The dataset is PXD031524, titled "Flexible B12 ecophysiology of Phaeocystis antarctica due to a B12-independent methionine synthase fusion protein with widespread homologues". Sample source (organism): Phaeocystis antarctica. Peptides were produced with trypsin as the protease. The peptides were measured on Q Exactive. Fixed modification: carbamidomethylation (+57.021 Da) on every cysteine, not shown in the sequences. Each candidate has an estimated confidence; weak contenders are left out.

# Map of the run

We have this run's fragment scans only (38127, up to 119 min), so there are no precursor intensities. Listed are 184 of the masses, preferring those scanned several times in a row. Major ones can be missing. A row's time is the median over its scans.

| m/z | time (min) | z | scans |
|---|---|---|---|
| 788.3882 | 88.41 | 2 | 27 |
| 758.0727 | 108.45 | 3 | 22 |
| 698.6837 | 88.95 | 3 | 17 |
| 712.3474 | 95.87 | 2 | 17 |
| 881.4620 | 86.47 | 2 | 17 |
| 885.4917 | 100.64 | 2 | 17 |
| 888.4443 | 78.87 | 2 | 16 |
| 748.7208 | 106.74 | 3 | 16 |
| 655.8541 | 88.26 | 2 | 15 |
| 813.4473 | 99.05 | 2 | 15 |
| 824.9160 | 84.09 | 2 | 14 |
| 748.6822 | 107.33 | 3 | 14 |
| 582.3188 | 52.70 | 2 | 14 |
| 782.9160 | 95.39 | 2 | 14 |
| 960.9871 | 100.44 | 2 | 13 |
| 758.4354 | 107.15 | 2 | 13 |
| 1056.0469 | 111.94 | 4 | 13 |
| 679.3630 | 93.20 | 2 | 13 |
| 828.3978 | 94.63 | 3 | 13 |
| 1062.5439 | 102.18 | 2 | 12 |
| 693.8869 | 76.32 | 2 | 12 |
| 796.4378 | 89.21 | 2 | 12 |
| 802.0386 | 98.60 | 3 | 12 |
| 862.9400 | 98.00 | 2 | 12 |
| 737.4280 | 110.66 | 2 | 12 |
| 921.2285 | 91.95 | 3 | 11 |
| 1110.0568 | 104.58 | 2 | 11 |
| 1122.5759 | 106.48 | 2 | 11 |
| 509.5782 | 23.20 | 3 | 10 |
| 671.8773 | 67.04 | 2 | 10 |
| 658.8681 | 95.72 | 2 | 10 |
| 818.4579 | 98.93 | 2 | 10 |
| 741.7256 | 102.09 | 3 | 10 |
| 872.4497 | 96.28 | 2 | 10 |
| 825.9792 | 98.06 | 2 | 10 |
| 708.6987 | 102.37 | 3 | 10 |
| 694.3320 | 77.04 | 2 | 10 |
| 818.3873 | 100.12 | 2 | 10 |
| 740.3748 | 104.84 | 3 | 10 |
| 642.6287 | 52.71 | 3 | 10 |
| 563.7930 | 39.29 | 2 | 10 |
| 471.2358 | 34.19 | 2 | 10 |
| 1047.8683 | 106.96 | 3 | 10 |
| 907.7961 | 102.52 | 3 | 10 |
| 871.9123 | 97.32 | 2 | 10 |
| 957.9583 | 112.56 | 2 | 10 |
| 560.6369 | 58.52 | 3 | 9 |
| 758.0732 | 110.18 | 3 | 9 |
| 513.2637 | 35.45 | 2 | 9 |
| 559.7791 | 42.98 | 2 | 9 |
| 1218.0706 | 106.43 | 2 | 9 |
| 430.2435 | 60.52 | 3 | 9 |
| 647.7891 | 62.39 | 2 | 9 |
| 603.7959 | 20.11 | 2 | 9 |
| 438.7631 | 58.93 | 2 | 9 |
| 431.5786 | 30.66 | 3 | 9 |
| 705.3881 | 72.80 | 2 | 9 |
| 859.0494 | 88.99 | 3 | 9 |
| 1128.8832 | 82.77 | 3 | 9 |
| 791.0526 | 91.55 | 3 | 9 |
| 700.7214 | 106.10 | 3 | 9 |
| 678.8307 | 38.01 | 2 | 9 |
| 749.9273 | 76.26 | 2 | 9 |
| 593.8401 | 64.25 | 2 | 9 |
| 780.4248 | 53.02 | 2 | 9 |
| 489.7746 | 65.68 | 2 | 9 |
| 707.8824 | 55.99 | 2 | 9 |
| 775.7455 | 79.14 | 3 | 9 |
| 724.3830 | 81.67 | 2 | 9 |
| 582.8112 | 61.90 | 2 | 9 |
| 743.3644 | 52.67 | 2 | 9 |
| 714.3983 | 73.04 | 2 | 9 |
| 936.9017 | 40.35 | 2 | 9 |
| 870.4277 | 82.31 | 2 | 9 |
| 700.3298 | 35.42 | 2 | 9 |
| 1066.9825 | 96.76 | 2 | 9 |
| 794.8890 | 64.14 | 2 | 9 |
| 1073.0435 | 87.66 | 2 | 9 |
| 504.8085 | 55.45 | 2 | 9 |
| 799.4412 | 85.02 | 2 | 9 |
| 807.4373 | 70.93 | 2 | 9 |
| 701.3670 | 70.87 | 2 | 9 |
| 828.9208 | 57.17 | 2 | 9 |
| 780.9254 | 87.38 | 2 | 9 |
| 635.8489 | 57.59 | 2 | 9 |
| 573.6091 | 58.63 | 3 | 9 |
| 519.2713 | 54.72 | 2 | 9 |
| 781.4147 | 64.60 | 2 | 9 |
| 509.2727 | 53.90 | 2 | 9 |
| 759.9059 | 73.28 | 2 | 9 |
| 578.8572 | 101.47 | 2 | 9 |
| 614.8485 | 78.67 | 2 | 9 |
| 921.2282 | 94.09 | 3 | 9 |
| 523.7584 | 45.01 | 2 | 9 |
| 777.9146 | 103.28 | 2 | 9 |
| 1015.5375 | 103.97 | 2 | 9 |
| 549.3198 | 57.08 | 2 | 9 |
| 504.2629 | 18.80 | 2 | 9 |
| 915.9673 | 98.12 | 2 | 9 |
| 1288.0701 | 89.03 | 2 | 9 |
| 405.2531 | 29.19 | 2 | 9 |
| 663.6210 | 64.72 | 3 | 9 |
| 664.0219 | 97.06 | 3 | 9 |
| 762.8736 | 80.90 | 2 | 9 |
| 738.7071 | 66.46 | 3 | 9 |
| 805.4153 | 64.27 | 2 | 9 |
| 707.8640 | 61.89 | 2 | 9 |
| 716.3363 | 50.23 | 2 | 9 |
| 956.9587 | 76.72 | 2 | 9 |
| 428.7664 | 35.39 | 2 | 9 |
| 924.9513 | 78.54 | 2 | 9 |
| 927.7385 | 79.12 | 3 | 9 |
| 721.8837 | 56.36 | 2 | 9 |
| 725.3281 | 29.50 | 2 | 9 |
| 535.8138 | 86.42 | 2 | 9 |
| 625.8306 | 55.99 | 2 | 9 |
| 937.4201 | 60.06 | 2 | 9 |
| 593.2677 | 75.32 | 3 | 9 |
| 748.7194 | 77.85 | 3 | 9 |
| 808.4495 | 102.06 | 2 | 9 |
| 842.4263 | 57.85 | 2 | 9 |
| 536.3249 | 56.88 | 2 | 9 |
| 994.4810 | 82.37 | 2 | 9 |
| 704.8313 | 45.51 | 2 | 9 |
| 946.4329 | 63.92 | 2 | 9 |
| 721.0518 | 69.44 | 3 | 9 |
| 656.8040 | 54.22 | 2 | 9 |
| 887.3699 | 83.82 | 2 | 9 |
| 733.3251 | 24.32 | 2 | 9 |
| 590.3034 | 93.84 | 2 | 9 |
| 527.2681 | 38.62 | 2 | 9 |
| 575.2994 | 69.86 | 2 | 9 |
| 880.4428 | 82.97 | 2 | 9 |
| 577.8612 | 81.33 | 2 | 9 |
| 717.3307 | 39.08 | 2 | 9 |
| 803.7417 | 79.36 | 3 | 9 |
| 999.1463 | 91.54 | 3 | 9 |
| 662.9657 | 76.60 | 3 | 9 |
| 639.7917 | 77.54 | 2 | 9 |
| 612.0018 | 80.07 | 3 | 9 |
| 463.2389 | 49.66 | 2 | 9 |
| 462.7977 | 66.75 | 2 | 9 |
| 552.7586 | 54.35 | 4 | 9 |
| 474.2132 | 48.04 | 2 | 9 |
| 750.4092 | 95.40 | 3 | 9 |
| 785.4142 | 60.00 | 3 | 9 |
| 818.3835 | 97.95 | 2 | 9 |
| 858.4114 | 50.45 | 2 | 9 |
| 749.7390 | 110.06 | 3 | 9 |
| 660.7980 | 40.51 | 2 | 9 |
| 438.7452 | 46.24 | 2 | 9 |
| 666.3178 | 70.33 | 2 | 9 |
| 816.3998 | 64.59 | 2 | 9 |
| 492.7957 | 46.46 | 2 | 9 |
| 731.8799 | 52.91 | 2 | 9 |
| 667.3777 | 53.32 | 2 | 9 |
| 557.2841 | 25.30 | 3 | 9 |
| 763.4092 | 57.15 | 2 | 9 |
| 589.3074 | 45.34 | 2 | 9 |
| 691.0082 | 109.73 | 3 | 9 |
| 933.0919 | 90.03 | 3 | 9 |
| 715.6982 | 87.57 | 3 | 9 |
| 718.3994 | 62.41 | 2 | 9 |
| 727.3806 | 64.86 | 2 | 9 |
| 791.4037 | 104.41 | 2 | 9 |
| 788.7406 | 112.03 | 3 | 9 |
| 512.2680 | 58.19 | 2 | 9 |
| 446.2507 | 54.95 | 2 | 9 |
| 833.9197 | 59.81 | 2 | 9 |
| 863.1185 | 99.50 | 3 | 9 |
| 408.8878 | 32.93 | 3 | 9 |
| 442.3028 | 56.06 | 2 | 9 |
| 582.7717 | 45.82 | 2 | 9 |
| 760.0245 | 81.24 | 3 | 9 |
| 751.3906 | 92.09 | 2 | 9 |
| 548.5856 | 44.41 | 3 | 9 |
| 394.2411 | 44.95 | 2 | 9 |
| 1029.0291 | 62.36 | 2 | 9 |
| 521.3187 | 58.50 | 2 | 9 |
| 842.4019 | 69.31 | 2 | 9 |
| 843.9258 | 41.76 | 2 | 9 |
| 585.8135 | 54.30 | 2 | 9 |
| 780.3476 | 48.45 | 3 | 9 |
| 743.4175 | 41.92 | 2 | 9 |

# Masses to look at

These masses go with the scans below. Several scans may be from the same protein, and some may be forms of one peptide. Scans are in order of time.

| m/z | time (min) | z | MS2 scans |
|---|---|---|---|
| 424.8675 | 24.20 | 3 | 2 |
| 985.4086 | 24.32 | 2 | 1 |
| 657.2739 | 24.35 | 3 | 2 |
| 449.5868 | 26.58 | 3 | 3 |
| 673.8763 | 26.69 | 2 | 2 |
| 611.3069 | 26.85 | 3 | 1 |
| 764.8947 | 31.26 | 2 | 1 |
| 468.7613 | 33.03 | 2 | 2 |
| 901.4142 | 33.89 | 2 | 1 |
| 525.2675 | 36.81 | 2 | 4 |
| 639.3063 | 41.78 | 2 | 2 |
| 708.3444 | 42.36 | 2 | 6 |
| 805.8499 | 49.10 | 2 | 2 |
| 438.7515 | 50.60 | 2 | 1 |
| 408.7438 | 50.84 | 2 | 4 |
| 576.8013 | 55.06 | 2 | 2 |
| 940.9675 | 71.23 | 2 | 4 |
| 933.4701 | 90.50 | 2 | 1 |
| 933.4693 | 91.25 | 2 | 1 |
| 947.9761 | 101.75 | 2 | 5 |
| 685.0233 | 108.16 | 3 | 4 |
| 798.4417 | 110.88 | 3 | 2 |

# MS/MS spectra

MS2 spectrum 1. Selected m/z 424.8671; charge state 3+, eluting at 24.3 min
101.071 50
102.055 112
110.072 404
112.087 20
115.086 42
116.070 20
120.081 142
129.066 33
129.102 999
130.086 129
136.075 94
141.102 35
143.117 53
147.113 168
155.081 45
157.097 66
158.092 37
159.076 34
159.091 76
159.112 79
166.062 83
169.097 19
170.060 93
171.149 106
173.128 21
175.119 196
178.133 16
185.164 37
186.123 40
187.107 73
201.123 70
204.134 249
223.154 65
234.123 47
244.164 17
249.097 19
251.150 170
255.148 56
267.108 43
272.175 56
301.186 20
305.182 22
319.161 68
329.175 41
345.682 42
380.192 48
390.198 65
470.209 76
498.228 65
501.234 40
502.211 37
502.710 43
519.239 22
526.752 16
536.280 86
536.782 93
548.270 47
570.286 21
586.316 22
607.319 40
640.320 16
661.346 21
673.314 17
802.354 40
Peptide: GVLHEAM(+15.99)EADGK
Assignment confidence: very high
From: Beta-ketoacyl synthase C-terminal domain-containing protein (PANT1444_LOCUS3992, A0A7S0E8P5)
Ions assigned: {"129.102": "a2", "110.072": "immonium H", "204.134": "y2", "251.150": "int. LH", "147.113": "y1", "130.086": "y1-NH3", "102.055": "immonium E", "536.280": "b5", "470.209": "y9-CH4SO^2", "187.107": "y2-NH3", "319.161": "y3", "157.097": "b2", "223.154": "int. LH-CO", "390.198": "y4", "380.192": "int. LHE", "502.710": "y9^2 M+1", "267.108": "int. HE", "501.234": "y5-H2O", "186.123": "y2-H2O", "607.319": "b6", "802.354": "y8-CH4SO", "502.211": "y9^2", "519.239": "y5", "249.097": "int. HE-H2O", "673.314": "y7-CH4SO"}

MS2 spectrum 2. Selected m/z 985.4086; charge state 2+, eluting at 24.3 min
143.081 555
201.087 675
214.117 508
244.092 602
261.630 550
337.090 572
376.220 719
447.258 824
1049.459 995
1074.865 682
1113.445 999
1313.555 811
Peptide: AAAEGGEAAEGM(+15.99)AM(+15.99)DEATQK
Assignment confidence: high
From: leucine--tRNA ligase (PANT1444_LOCUS3887, A0A7S0HCV3)
Ions assigned: {"1113.445": "y10", "1049.459": "y10-CH4SO", "447.258": "y4", "1313.555": "y12", "376.220": "y3", "201.087": "int. AE", "244.092": "int. EGG", "143.081": "b2", "214.117": "b3"}

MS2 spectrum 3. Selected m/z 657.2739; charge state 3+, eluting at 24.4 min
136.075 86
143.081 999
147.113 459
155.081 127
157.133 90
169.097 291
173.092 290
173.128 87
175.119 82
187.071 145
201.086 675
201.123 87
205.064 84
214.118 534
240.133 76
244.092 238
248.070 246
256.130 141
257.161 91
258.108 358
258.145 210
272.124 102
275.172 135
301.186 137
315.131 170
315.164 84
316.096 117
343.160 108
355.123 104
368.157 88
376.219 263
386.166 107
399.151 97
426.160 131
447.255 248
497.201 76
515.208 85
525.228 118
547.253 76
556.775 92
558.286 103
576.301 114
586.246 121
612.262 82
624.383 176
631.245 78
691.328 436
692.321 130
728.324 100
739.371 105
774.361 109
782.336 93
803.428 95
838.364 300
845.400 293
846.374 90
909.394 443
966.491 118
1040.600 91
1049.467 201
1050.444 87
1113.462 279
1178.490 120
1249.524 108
The same neutral mass as scan 2, at another charge and at about the same time. Shared peaks include that scan's b2, b3, y3, y4 and y10.
Peptide: AAAEGGEAAEGM(+15.99)AM(+15.99)DEATQK
Assignment confidence: very high
From: leucine--tRNA ligase (PANT1444_LOCUS3887, A0A7S0HCV3)
Ions assigned: {"143.081": "b2", "201.086": "int. AE", "214.118": "b3", "147.113": "y1", "909.394": "y8", "691.328": "y6", "258.108": "int. AEG", "838.364": "y7", "845.400": "y8-CH4SO", "173.092": "int. AT", "1113.462": "y10", "376.219": "y3", "447.255": "y4", "244.092": "int. EGG", "258.145": "y2-NH3", "315.131": "int. AEGG", "187.071": "int. EG", "275.172": "y2", "155.081": "int. AT-H2O", "586.246": "b7", "576.301": "y5", "774.361": "y7-CH4SO", "343.160": "b4", "558.286": "y5-H2O", "272.124": "int. AAE", "728.324": "b9", "257.161": "y2-H2O", "315.164": "a4", "205.064": "int. GM(+15.99)"}

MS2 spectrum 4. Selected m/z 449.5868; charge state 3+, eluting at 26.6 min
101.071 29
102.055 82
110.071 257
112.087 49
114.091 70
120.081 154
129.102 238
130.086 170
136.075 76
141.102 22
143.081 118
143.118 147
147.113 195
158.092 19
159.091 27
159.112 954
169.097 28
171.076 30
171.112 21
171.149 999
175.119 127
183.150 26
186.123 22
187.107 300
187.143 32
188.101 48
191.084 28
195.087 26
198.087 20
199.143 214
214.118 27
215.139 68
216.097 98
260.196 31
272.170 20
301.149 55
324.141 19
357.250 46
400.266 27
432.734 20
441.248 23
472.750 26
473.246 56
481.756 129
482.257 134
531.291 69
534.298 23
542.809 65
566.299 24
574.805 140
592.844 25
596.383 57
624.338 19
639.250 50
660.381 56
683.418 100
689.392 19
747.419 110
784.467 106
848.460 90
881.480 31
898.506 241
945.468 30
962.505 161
Peptide: VVSVNTSM(+15.99)RPLK
Assignment confidence: very high
From: Large ribosomal subunit protein uL23c (rpl23, G9FI65)
Ions assigned: {"171.149": "a2", "159.112": "int. VS-CO", "187.107": "int. VS", "898.506": "y8-CH4SO", "129.102": "y1-H2O", "199.143": "b2", "147.113": "y1", "130.086": "y1-NH3", "962.505": "y8", "574.805": "y10^2", "482.257": "b5-NH3", "481.756": "y8^2", "747.419": "y6", "784.467": "y7-CH4SO", "683.418": "y6-CH4SO", "216.097": "int. NT", "848.460": "y7", "531.291": "y9^2", "542.809": "y10-CH4SO^2", "596.383": "y5-CH4SO", "660.381": "y5", "473.246": "y8-NH3^2", "301.149": "int. SVN", "112.087": "immonium R-NH3", "188.101": "int. NT-CO", "357.250": "y3", "260.196": "y2", "945.468": "y8-NH3", "169.097": "int. VS-H2O", "214.118": "int. VN", "472.750": "y8-H2O^2", "566.299": "y10-NH3^2", "186.123": "int. VN-CO", "198.087": "int. NT-H2O", "624.338": "y11^2"}

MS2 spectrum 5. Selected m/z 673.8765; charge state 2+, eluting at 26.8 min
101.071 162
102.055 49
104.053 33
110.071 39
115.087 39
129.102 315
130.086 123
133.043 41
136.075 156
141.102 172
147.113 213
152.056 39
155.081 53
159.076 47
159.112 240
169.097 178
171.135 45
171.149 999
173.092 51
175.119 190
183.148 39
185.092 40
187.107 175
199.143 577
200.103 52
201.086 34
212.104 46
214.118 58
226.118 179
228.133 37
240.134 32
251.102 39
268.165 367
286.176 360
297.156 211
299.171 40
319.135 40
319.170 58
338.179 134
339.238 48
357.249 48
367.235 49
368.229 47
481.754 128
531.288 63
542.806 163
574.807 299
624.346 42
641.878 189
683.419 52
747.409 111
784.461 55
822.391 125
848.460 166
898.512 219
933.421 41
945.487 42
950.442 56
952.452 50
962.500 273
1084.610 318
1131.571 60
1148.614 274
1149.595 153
Same neutral mass as scan 4, at another charge and at about the same time. Recurring here: scan 4's y3, y6, y7, y8, y8^2, y9^2, y10^2 and y11^2.
Peptide: VVSVNTSM(+15.99)RPLK
Assignment confidence: very high
From: Large ribosomal subunit protein uL23c (rpl23, G9FI65)
Ions assigned: {"171.149": "a2", "199.143": "b2", "268.165": "b3-H2O", "286.176": "b3", "1084.610": "y10-CH4SO", "129.102": "y1-H2O", "574.807": "y10^2", "1148.614": "y10", "962.500": "y8", "159.112": "int. VS-CO", "898.512": "y8-CH4SO", "147.113": "y1", "641.878": "p-CH4SO^2", "169.097": "int. VS-H2O", "187.107": "int. VS", "848.460": "y7", "542.806": "y10-CH4SO^2", "481.754": "y8^2", "130.086": "y1-NH3", "747.409": "y6", "531.288": "y9^2", "1131.571": "y10-NH3", "214.118": "int. VN", "784.461": "y7-CH4SO", "683.419": "y6-CH4SO", "367.235": "b4-H2O", "339.238": "y3-H2O", "357.249": "y3", "945.487": "y8-NH3", "624.346": "y11^2", "104.053": "immonium M"}

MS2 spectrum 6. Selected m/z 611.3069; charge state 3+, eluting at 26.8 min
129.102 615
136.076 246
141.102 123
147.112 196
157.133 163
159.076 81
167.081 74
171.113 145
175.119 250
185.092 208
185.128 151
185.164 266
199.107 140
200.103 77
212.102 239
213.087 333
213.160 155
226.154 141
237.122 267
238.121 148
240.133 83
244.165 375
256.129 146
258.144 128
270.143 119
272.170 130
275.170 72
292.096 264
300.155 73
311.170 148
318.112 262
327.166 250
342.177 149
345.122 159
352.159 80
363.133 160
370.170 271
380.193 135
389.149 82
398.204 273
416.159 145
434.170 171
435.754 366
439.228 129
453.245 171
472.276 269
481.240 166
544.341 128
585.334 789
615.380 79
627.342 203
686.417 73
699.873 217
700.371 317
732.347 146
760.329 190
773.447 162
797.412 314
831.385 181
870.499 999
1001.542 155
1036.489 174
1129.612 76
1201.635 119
Peptide: SGM(+15.99)AAPTAGAMPSAATAKPK
Assignment confidence: very high
From: Vesicle-fusing ATPase (PANT1444_LOCUS8166, A0A7S0EJ99)
Ions assigned: {"870.499": "y9", "129.102": "y1-H2O", "244.165": "y2", "435.754": "y9^2", "700.371": "y15^2 M+1", "398.204": "int. PTAGA", "370.170": "b5-CH4SO", "292.096": "b3", "327.166": "int. PTAG", "699.873": "y15^2", "147.112": "y1", "760.329": "b9", "434.170": "b5", "773.447": "y8", "363.133": "b4", "345.122": "b4-H2O", "1001.542": "y10", "256.129": "int. PSA", "416.159": "b5-H2O", "226.154": "y2-H2O", "544.341": "y5", "270.143": "int. APT", "240.133": "int. AAP", "615.380": "y6", "200.103": "int. AGA", "686.417": "y7"}

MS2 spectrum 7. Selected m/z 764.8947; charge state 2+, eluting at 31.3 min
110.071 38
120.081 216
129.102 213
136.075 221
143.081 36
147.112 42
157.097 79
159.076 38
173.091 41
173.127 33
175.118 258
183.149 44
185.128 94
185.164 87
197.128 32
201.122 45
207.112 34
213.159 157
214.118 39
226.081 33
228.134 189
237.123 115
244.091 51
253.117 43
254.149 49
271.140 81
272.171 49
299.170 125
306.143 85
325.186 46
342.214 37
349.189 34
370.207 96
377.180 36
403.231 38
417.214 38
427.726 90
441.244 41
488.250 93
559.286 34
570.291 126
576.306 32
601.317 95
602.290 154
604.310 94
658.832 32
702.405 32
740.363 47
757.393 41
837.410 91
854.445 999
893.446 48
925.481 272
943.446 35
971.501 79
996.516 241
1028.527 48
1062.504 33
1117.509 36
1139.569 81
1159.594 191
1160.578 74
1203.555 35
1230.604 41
Peptide: GVAAAYAAPPGSAAGAAR
Assignment confidence: very high
From: Beta-ketoacyl synthase C-terminal domain-containing protein (PANT1444_LOCUS3992, A0A7S0E8P5)
Ions assigned: {"854.445": "y10", "925.481": "y11", "175.118": "y1", "996.516": "y12", "136.075": "immonium Y", "129.102": "a2", "1159.594": "y13", "228.134": "b3", "299.170": "b4", "370.207": "b5", "604.310": "b7", "837.410": "y10-NH3", "427.726": "y10^2", "306.143": "int. AAY", "271.140": "int. AAGA", "157.097": "b2", "740.363": "y9-NH3", "757.393": "y9", "214.118": "int. AAA", "159.076": "int. SA", "342.214": "a5", "377.180": "int. AAAY", "143.081": "int. AA"}

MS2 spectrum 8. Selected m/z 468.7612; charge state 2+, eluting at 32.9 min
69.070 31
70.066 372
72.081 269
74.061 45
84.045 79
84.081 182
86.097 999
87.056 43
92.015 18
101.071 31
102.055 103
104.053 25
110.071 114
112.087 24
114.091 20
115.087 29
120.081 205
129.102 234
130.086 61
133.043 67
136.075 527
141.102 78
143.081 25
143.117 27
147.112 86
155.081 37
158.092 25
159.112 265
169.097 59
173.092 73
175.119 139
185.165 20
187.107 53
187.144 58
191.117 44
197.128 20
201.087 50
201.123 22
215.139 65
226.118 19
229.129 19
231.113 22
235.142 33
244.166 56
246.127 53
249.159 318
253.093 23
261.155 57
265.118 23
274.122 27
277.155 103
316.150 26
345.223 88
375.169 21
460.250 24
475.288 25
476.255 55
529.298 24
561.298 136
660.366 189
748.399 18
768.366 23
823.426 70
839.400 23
Peptide: SVCITINK selected as M+2
Assignment confidence: low
Competing matches: LCTRMKK (very low)
More than one sequence is compatible with the scan.
From: ABC transporter domain-containing protein (PANT1444_LOCUS2850, A0A7S0E200), if the peptide is right
Ions assigned (top candidate): {"86.097": "immonium L/I", "72.081": "immonium V", "159.112": "a2", "129.102": "y1-H2O", "84.081": "immonium K-NH3", "147.112": "y1", "133.043": "immonium C(cam)", "130.086": "y1-NH3", "169.097": "b2-H2O", "261.155": "y2", "187.107": "b2", "74.061": "immonium T", "87.056": "immonium N", "475.288": "y4", "375.169": "int. CIT", "748.399": "y6"}

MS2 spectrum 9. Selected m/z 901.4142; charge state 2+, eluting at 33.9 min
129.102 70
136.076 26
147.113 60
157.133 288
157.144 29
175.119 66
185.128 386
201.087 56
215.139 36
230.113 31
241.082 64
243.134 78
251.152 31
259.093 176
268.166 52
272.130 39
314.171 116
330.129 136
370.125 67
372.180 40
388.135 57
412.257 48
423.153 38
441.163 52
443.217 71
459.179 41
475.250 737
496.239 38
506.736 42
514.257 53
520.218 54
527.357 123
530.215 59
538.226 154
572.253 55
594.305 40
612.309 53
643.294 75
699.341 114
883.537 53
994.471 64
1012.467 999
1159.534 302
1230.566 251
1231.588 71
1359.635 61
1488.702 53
Peptide: ALEEEAFPSESHPGSSK
Assignment confidence: very high
From: Sodium/hydrogen exchanger (PANT1444_LOCUS20801, A0A7S0NFQ9)
Ions assigned: {"1012.467": "y10", "475.250": "y5", "185.128": "b2", "1159.534": "y11", "157.133": "a2", "1230.566": "y12", "259.093": "int. EE", "538.226": "int. PSESH", "330.129": "int. EEA", "314.171": "b3", "699.341": "y7", "243.134": "int. LE", "643.294": "b6", "443.217": "b4", "129.102": "y1-H2O", "370.125": "int. EEE-H2O", "994.471": "y10-H2O", "241.082": "int. EE-H2O", "1359.635": "y13", "147.113": "y1", "388.135": "int. EEE", "201.087": "int. EA", "572.253": "b5", "612.309": "y6", "506.736": "y10^2", "594.305": "y6-H2O", "215.139": "int. LE-CO"}

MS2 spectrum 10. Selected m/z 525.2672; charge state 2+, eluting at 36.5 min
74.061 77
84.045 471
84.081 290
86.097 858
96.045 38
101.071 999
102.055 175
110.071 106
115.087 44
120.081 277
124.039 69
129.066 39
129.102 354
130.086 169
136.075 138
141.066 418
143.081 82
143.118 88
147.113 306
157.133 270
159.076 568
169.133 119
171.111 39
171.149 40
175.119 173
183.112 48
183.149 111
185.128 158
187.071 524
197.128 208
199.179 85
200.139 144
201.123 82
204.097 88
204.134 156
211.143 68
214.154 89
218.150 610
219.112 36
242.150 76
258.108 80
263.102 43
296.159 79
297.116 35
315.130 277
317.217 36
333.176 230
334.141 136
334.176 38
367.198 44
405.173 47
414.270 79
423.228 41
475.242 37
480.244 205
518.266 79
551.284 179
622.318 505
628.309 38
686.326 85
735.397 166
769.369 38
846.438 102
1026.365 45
Peptide: none found

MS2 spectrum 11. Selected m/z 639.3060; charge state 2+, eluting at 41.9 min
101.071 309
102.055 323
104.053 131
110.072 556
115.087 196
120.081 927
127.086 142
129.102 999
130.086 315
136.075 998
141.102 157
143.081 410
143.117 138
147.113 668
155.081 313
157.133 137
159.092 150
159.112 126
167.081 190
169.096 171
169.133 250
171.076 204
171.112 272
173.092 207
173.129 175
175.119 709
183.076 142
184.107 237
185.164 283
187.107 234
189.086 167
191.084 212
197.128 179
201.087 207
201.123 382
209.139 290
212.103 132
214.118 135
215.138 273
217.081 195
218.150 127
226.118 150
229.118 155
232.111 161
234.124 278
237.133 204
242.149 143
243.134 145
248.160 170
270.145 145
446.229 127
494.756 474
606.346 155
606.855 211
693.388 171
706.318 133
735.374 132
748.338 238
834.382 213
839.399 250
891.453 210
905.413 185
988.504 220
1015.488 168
Peptide: QMLAGALDDDTK
Assignment confidence: high
From: Uncharacterized protein (PANT1444_LOCUS17558, A0A7S0NB39)
Ions assigned: {"129.102": "y1-H2O", "147.113": "y1", "130.086": "y1-NH3", "101.071": "a1", "834.382": "y8", "905.413": "y9", "248.160": "y2", "232.111": "a2", "706.318": "y6", "104.053": "immonium M"}

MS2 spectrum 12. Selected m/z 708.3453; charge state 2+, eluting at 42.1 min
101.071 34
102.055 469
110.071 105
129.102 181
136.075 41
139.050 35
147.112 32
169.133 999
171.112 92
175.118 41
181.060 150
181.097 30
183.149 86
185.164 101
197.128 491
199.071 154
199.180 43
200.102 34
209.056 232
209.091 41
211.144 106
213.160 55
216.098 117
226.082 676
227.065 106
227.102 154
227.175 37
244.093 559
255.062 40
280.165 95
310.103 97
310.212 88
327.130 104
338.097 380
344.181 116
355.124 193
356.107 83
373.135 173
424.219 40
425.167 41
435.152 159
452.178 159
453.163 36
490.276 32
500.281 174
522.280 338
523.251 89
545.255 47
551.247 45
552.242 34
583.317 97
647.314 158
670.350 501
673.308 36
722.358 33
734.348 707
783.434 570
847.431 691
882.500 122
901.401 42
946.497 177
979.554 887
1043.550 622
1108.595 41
Peptide: ENEPVLSM(+15.99)RPLD
Assignment confidence: very high
From: Photosystem II CP43 reaction center protein (psbC, G9FIC1)
Ions assigned: {"169.133": "int. PV-CO", "979.554": "y9-CH4SO", "734.348": "y6", "847.431": "y7", "226.082": "b2-H2O", "1043.550": "y9", "783.434": "y7-CH4SO", "244.093": "b2", "670.350": "y6-CH4SO", "197.128": "int. PV", "102.055": "a1", "522.280": "y9^2", "355.124": "b3-H2O", "946.497": "y8", "500.281": "y4", "373.135": "b3", "452.178": "b4-H2O", "647.314": "y5", "227.102": "int. EP", "882.500": "y8-CH4SO", "216.098": "a2", "344.181": "y3", "227.065": "b2-NH3", "211.144": "int. PL", "185.164": "int. VL-CO", "583.317": "y5-CH4SO", "310.212": "int. PVL", "183.149": "int. PL-CO", "356.107": "b3-NH3", "213.160": "int. VL", "551.247": "b5-H2O", "209.091": "int. EP-H2O", "1108.595": "y10-CH4SO", "424.219": "y7^2", "453.163": "b4-NH3"}

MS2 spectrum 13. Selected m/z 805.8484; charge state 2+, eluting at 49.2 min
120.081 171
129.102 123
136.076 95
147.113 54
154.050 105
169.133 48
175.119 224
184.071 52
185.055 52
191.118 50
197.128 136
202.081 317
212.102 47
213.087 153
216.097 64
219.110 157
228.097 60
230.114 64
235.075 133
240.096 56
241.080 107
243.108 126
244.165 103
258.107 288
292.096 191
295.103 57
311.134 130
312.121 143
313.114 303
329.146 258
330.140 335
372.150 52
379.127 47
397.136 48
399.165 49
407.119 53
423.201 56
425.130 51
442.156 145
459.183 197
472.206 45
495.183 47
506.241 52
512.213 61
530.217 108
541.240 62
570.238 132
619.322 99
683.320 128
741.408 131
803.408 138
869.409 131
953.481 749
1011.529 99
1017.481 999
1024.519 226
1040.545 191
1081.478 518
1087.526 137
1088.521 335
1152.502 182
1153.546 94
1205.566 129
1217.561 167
Peptide: SNQEAPDWLM(+15.99)TM(+15.99)R
Assignment confidence: very high
From: RNA helicase (PANT1444_LOCUS19039, A0A7S0NDV5)
Ions assigned: {"1017.481": "y8-CH4SO", "1081.478": "y8", "1088.521": "y9-CH4SO", "330.140": "b3", "202.081": "b2", "313.114": "b3-NH3", "329.146": "int. QEA", "175.119": "y1", "459.183": "b4", "1152.502": "y9", "1217.561": "y10-CH4SO", "442.156": "b4-NH3", "570.238": "y4", "311.134": "int. QEA-H2O", "683.320": "y5", "530.217": "b5", "619.322": "y5-CH4SO", "541.240": "y8^2", "512.213": "b5-H2O", "423.201": "y3", "372.150": "int. NQE", "185.055": "b2-NH3", "184.071": "b2-H2O", "506.241": "y4-CH4SO", "399.165": "int. PDW"}

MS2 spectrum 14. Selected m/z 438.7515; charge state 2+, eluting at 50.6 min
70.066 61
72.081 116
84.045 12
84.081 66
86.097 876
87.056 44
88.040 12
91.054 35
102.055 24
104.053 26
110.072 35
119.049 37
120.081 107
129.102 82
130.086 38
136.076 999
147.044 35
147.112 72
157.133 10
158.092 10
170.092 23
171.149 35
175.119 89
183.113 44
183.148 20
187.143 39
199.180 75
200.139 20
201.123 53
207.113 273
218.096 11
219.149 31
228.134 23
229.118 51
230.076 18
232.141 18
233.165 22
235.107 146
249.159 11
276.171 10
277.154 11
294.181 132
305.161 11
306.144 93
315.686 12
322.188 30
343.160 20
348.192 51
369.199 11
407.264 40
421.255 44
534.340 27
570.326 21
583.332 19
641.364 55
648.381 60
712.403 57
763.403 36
Peptide: LDNLVFR
Assignment confidence: very high
From: Ribosomal protein S4 (rps4, G9FIC9)
Ions assigned: {"86.097": "immonium L/I", "72.081": "immonium V", "120.081": "immonium F", "175.119": "y1", "648.381": "y5", "201.123": "a2", "229.118": "b2", "87.056": "immonium N", "421.255": "y3", "763.403": "y6", "322.188": "y2", "534.340": "y4", "343.160": "b3", "88.040": "immonium D", "305.161": "y2-NH3", "158.092": "y1-NH3"}
Looks chimeric with: YAAYLFK [z=2] - y1 147.112, b2 235.107, y2 294.181, b3 306.144, y3 407.264, y4 570.326, y5 641.364, y6 712.403

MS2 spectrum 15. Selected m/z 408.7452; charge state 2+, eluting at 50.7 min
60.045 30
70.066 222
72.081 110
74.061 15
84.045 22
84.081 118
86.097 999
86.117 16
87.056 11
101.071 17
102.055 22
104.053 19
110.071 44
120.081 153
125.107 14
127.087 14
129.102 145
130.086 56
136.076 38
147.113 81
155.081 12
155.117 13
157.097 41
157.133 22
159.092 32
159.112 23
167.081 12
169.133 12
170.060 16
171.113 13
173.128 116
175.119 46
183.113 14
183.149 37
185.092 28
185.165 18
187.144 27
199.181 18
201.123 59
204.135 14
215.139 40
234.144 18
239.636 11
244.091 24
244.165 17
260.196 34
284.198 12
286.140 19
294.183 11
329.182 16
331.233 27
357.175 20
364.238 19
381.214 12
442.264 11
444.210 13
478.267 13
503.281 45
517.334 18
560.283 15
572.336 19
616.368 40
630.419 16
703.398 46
Peptide: LSLGDALK
Assignment confidence: very high
From: Vesicle-fusing ATPase (PANT1444_LOCUS8166, A0A7S0EJ99)
Ions assigned: {"86.097": "immonium L/I", "129.102": "y1-H2O", "84.081": "immonium K-NH3", "173.128": "a2", "147.113": "y1", "201.123": "b2", "130.086": "y1-NH3", "703.398": "y7", "503.281": "y5", "616.368": "y6", "260.196": "y2", "60.045": "immonium S", "331.233": "y3", "244.091": "int. GDA", "357.175": "int. LGDA", "286.140": "int. LGD", "183.113": "b2-H2O", "171.113": "int. LG"}

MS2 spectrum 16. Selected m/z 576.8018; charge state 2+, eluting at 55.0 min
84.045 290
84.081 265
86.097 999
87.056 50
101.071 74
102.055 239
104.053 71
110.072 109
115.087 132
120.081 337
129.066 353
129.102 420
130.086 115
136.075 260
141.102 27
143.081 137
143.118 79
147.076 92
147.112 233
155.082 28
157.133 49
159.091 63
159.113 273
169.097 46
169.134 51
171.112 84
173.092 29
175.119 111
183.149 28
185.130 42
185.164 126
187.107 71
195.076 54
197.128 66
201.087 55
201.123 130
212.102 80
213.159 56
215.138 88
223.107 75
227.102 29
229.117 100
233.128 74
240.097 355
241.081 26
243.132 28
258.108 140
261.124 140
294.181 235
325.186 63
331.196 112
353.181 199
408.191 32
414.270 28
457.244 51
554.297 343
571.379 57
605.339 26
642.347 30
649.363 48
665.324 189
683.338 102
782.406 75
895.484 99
Peptide: EQLVEPYFK
Assignment confidence: very high
From: Vesicle-fusing ATPase (PANT1444_LOCUS8166, A0A7S0EJ99)
Ions assigned: {"86.097": "immonium L/I", "129.102": "y1-H2O", "240.097": "b2-H2O", "554.297": "y4", "120.081": "immonium F", "84.045": "immonium E-H2O", "84.081": "immonium K-NH3", "136.075": "immonium Y", "102.055": "a1", "294.181": "y2", "147.112": "y1", "353.181": "b3-H2O", "665.324": "y5-H2O", "258.108": "b2", "261.124": "int. PY", "201.123": "int. VE-CO", "185.164": "int. LV-CO", "130.086": "y1-NH3", "683.338": "y5", "229.117": "int. VE", "895.484": "y7", "782.406": "y6", "101.071": "immonium Q", "233.128": "int. PY-CO", "213.159": "int. LV", "457.244": "y3", "408.191": "int. PYF", "227.102": "int. EP", "241.081": "b2-NH3"}

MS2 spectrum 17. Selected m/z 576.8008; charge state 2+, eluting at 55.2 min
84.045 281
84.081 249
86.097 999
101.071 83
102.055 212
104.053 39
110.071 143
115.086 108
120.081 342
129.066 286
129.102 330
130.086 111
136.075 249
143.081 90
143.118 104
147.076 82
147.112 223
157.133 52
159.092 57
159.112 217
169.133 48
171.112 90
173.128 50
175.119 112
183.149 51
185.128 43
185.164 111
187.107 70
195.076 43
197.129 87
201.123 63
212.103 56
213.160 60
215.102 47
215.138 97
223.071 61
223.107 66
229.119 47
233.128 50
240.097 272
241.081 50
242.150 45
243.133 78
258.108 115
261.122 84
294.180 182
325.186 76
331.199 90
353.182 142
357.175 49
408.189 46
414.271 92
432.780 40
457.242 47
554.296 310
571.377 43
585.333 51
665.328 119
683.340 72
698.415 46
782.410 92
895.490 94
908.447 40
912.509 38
The same precursor as scan 16 and at about the same time. Recurring here: scan 16's b2, y1, y2, y3, y4, y5, y6 and y7.
Peptide: EQLVEPYFK
Assignment confidence: very high
From: Vesicle-fusing ATPase (PANT1444_LOCUS8166, A0A7S0EJ99)
Ions assigned: {"86.097": "immonium L/I", "120.081": "immonium F", "129.102": "y1-H2O", "554.296": "y4", "84.045": "immonium E-H2O", "240.097": "b2-H2O", "84.081": "immonium K-NH3", "136.075": "immonium Y", "147.112": "y1", "102.055": "a1", "294.180": "y2", "353.182": "b3-H2O", "665.328": "y5-H2O", "258.108": "b2", "130.086": "y1-NH3", "185.164": "int. LV-CO", "895.490": "y7", "782.410": "y6", "261.122": "int. PY", "101.071": "immonium Q", "683.340": "y5", "201.123": "int. VE-CO", "213.160": "int. LV", "241.081": "b2-NH3", "233.128": "int. PY-CO", "229.119": "int. VE", "457.242": "y3", "408.189": "int. PYF", "242.150": "int. QL"}

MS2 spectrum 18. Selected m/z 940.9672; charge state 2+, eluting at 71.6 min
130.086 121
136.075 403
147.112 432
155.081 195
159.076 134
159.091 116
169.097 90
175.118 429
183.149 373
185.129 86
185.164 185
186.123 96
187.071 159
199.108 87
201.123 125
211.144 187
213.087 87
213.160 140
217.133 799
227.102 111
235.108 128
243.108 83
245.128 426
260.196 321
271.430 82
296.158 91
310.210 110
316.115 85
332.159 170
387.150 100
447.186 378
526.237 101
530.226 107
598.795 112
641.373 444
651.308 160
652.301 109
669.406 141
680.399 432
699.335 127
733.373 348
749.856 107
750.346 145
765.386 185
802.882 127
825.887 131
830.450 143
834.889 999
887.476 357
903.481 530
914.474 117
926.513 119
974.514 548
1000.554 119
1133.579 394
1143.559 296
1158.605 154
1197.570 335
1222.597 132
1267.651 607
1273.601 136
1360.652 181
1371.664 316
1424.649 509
Peptide: VLPFSDTM(+15.99)AGLTNEELK
Assignment confidence: very high
From: Vesicle-fusing ATPase (PANT1444_LOCUS8166, A0A7S0EJ99)
Ions assigned: {"834.889": "y15^2", "974.514": "y9", "903.481": "y8", "1424.649": "y13", "147.112": "y1", "447.186": "int. PFSD", "733.373": "y6", "260.196": "y2", "185.164": "a2", "1360.652": "y13-CH4SO", "332.159": "int. PFS", "1158.605": "y11-CH4SO", "213.160": "b2", "1222.597": "y11", "825.887": "y15-H2O^2", "130.086": "y1-NH3", "310.210": "b3"}

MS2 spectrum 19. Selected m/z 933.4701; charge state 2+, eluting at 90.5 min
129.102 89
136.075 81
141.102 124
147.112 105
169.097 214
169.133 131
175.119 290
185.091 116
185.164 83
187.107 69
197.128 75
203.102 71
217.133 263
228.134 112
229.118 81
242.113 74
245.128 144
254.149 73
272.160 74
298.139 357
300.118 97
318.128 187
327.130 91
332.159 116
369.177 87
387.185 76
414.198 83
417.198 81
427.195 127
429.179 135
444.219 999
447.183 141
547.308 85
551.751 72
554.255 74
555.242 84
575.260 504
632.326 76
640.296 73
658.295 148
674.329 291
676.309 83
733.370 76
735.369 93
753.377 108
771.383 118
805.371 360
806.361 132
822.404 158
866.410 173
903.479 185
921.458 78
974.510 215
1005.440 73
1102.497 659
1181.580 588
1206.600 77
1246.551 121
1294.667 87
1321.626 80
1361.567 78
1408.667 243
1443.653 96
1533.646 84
Peptide: VLPFSDTMAGLTNEELK selected as M+1
Assignment confidence: high
From: Vesicle-fusing ATPase (PANT1444_LOCUS8166, A0A7S0EJ99)
Ions assigned: {"1408.667": "y13", "974.510": "y9", "903.479": "y8", "147.112": "y1", "129.102": "y1-H2O", "185.164": "a2", "1321.626": "y12", "1206.600": "y11", "632.326": "y5", "733.370": "y6"}

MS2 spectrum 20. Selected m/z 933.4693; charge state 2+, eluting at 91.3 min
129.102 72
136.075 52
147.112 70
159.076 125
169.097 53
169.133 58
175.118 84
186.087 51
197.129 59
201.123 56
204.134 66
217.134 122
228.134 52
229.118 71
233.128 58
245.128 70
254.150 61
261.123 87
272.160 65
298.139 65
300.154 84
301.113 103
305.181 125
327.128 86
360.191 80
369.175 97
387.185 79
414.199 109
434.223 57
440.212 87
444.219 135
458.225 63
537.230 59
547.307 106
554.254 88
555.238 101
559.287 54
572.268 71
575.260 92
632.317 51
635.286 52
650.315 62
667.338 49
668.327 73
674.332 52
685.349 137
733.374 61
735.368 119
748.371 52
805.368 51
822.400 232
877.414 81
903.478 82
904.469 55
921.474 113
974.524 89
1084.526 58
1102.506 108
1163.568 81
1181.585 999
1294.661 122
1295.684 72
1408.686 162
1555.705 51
Peptide: VLPFSDTMAGLTNEELK selected as M+1
Assignment confidence: moderate
From: Vesicle-fusing ATPase (PANT1444_LOCUS8166, A0A7S0EJ99), if the peptide is right
Ions assigned: {"1408.686": "y13", "974.524": "y9", "903.478": "y8", "129.102": "y1-H2O", "147.112": "y1", "733.374": "y6", "632.317": "y5", "1555.705": "y14"}

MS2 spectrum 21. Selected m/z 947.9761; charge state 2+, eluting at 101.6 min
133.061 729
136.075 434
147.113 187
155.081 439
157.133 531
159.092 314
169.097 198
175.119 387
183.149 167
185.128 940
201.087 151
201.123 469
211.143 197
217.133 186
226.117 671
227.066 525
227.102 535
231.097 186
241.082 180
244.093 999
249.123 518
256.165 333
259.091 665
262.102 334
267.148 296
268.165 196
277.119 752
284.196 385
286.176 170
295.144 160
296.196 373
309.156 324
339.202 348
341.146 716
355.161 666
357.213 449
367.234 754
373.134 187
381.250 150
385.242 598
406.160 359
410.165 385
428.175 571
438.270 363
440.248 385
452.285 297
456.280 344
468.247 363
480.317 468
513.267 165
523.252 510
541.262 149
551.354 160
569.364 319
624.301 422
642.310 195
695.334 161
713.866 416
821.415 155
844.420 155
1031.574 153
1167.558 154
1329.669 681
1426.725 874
Peptide: AIVTLAPENSITFFEEN
Assignment confidence: high
From: Large ribosomal subunit protein uL23c (rpl23, G9FI65)
Ions assigned: {"244.093": "y2-H2O", "185.128": "b2", "367.234": "b4-H2O", "133.061": "y1", "341.146": "int. PEN", "385.242": "b4", "428.175": "int. PENS", "157.133": "a2", "480.317": "b5-H2O", "284.196": "b3", "406.160": "int. FEE", "262.102": "y2", "569.364": "b6", "268.165": "int. TLA-H2O", "642.310": "int. PENSIT", "373.134": "y3-H2O", "286.176": "int. TLA", "551.354": "b6-H2O", "541.262": "int. PENSI"}

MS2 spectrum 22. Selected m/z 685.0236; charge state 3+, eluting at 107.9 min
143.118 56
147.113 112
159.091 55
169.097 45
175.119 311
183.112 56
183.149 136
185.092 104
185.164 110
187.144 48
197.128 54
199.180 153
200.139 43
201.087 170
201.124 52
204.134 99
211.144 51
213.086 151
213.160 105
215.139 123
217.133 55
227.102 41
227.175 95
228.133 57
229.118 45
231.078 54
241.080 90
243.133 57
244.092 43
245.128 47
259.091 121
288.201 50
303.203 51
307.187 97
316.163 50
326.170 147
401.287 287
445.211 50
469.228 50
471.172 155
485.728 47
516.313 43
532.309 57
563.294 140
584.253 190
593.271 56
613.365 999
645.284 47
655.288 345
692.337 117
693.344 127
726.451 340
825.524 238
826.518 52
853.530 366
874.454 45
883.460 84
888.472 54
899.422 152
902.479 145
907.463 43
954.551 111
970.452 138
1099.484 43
Peptide: DPEEIAPFAEEVLPDLIR
Assignment confidence: very high
From: ABC transporter domain-containing protein (PANT1444_LOCUS2850, A0A7S0E200)
Ions assigned: {"613.365": "y5", "655.288": "b6", "726.451": "y6", "175.119": "y1", "401.287": "y3", "825.524": "y7", "584.253": "b5", "201.087": "int. AE", "471.172": "b4", "199.180": "int. LI-CO", "899.422": "b8", "213.086": "b2", "326.170": "int. LPD", "970.452": "b9", "183.149": "int. LP-CO", "215.139": "int. EI-CO", "259.091": "int. EE", "954.551": "y8", "185.164": "int. VL-CO", "213.160": "int. VL", "185.092": "a2", "307.187": "y5^2", "227.175": "int. LI", "241.080": "int. EE-H2O", "243.133": "int. EI", "217.133": "int. PF-CO", "201.124": "int. EV-CO", "211.144": "int. LP", "445.211": "int. PFAE", "288.201": "y2", "469.228": "int. PEEI", "316.163": "int. APF", "245.128": "int. PF", "229.118": "int. EV", "169.097": "int. AP", "1099.484": "b10", "516.313": "y4", "227.102": "int. PE"}

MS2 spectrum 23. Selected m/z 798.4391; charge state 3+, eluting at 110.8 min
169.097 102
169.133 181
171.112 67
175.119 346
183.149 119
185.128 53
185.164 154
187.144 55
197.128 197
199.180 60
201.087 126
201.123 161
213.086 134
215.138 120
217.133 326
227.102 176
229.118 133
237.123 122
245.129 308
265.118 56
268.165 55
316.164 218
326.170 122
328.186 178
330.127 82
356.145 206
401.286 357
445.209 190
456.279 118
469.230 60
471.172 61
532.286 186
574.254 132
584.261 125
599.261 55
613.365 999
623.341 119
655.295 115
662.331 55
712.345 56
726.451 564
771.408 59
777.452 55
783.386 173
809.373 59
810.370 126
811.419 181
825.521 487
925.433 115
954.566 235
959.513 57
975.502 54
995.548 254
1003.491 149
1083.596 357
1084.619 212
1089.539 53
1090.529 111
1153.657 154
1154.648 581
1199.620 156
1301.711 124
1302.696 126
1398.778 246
Relative to scan 22, this peptide measures about 340.25 Da heavier. The peaks in common include scan 22's y1, y3, y5, y6, y7 and y8. Moved by the same mass: that scan's b4 to 811.419 (b7 here), b6 to 995.548 (b9 here).
Peptide: LVKDPEEIAPFAEEVLPDLIR
Assignment confidence: very high
From: ABC transporter domain-containing protein (PANT1444_LOCUS2850, A0A7S0E200)
Ions assigned: {"613.365": "y5", "1154.648": "y10", "726.451": "y6", "825.521": "y7", "1083.596": "y9", "401.286": "y3", "175.119": "y1", "217.133": "int. PF-CO", "245.129": "int. PF", "995.548": "b9", "1398.778": "y12", "954.566": "y8", "316.164": "int. APF", "356.145": "int. PEE", "445.209": "int. PFAE", "811.419": "b7", "227.102": "int. PE", "201.123": "int. EV-CO", "185.164": "a2", "213.086": "int. DP", "229.118": "int. EV", "574.254": "int. PFAEE", "201.087": "int. AE", "1301.711": "y11", "326.170": "int. LPD", "456.279": "b4", "169.097": "int. AP", "330.127": "int. AEE", "471.172": "int. DPEE", "469.230": "int. PEEI", "268.165": "b5-H2O^2", "185.128": "int. IA"}

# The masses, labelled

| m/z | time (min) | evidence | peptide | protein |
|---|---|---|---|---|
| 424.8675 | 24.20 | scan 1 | GVLHEAM(+15.99)EADGK | Beta-ketoacyl synthase C-terminal domain-containing protein (A0A7S0E8P5) |
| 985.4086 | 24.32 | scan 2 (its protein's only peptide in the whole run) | AAAEGGEAAEGM(+15.99)AM(+15.99)DEATQK | leucine--tRNA ligase (A0A7S0HCV3) (rests on one peptide) |
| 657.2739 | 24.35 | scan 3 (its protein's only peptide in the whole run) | AAAEGGEAAEGM(+15.99)AM(+15.99)DEATQK | leucine--tRNA ligase (A0A7S0HCV3) (rests on one peptide) |
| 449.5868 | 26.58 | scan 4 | VVSVNTSM(+15.99)RPLK | rpl23 |
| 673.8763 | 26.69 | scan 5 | VVSVNTSM(+15.99)RPLK | rpl23 |
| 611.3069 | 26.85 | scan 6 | SGM(+15.99)AAPTAGAMPSAATAKPK | Vesicle-fusing ATPase (A0A7S0EJ99) |
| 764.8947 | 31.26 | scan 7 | GVAAAYAAPPGSAAGAAR | Beta-ketoacyl synthase C-terminal domain-containing protein (A0A7S0E8P5) |
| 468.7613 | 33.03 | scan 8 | SVCITINK selected as M+2 (only a guess) | ABC transporter domain-containing protein (A0A7S0E200), if the peptide is right |
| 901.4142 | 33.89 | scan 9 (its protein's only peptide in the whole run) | ALEEEAFPSESHPGSSK | Sodium/hydrogen exchanger (A0A7S0NFQ9) (rests on one peptide) |
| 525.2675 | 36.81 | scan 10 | unknown | - |
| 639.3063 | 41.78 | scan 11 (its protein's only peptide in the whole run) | QMLAGALDDDTK | Uncharacterized protein (A0A7S0NB39) (rests on one peptide) |
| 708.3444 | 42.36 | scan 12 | ENEPVLSM(+15.99)RPLD | psbC |
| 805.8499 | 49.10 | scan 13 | SNQEAPDWLM(+15.99)TM(+15.99)R | RNA helicase (A0A7S0NDV5) |
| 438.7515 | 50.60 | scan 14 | LDNLVFR | rps4 |
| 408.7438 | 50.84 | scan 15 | LSLGDALK | Vesicle-fusing ATPase (A0A7S0EJ99) |
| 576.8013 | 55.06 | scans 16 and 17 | EQLVEPYFK | Vesicle-fusing ATPase (A0A7S0EJ99) |
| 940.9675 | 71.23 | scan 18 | VLPFSDTM(+15.99)AGLTNEELK | Vesicle-fusing ATPase (A0A7S0EJ99) |
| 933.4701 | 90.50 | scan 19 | VLPFSDTMAGLTNEELK selected as M+1 | Vesicle-fusing ATPase (A0A7S0EJ99) |
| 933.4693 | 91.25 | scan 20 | VLPFSDTMAGLTNEELK selected as M+1 (uncertain) | Vesicle-fusing ATPase (A0A7S0EJ99), if the peptide is right |
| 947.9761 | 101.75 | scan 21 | AIVTLAPENSITFFEEN | rpl23 |
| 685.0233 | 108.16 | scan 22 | DPEEIAPFAEEVLPDLIR | ABC transporter domain-containing protein (A0A7S0E200) |
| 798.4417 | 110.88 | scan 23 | LVKDPEEIAPFAEEVLPDLIR | ABC transporter domain-containing protein (A0A7S0E200) |

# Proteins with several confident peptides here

- Scans 1 and 7: 2 peptides of Beta-ketoacyl synthase C-terminal domain-containing protein (PANT1444_LOCUS3992, A0A7S0E8P5). These scans cover residues 1-18 and 284-295 of its 698 residues.
- Scans 4, 5 and 21: 2 peptides of Large ribosomal subunit protein uL23c (rpl23, G9FI65). These scans cover residues 55-66 and 83-99 of its 99 residues.
- Scans 6, 15, 16, 17, 18 and 19: 4 peptides of Vesicle-fusing ATPase (PANT1444_LOCUS8166, A0A7S0EJ99). These scans cover residues 73-92, 181-188 and 203-228 of its 344 residues. Scan 20 may belong here too.
- Scans 22 and 23: 2 peptides of ABC transporter domain-containing protein (PANT1444_LOCUS2850, A0A7S0E200). These scans cover residues 275-295 of its 566 residues. Scan 8 may belong here too.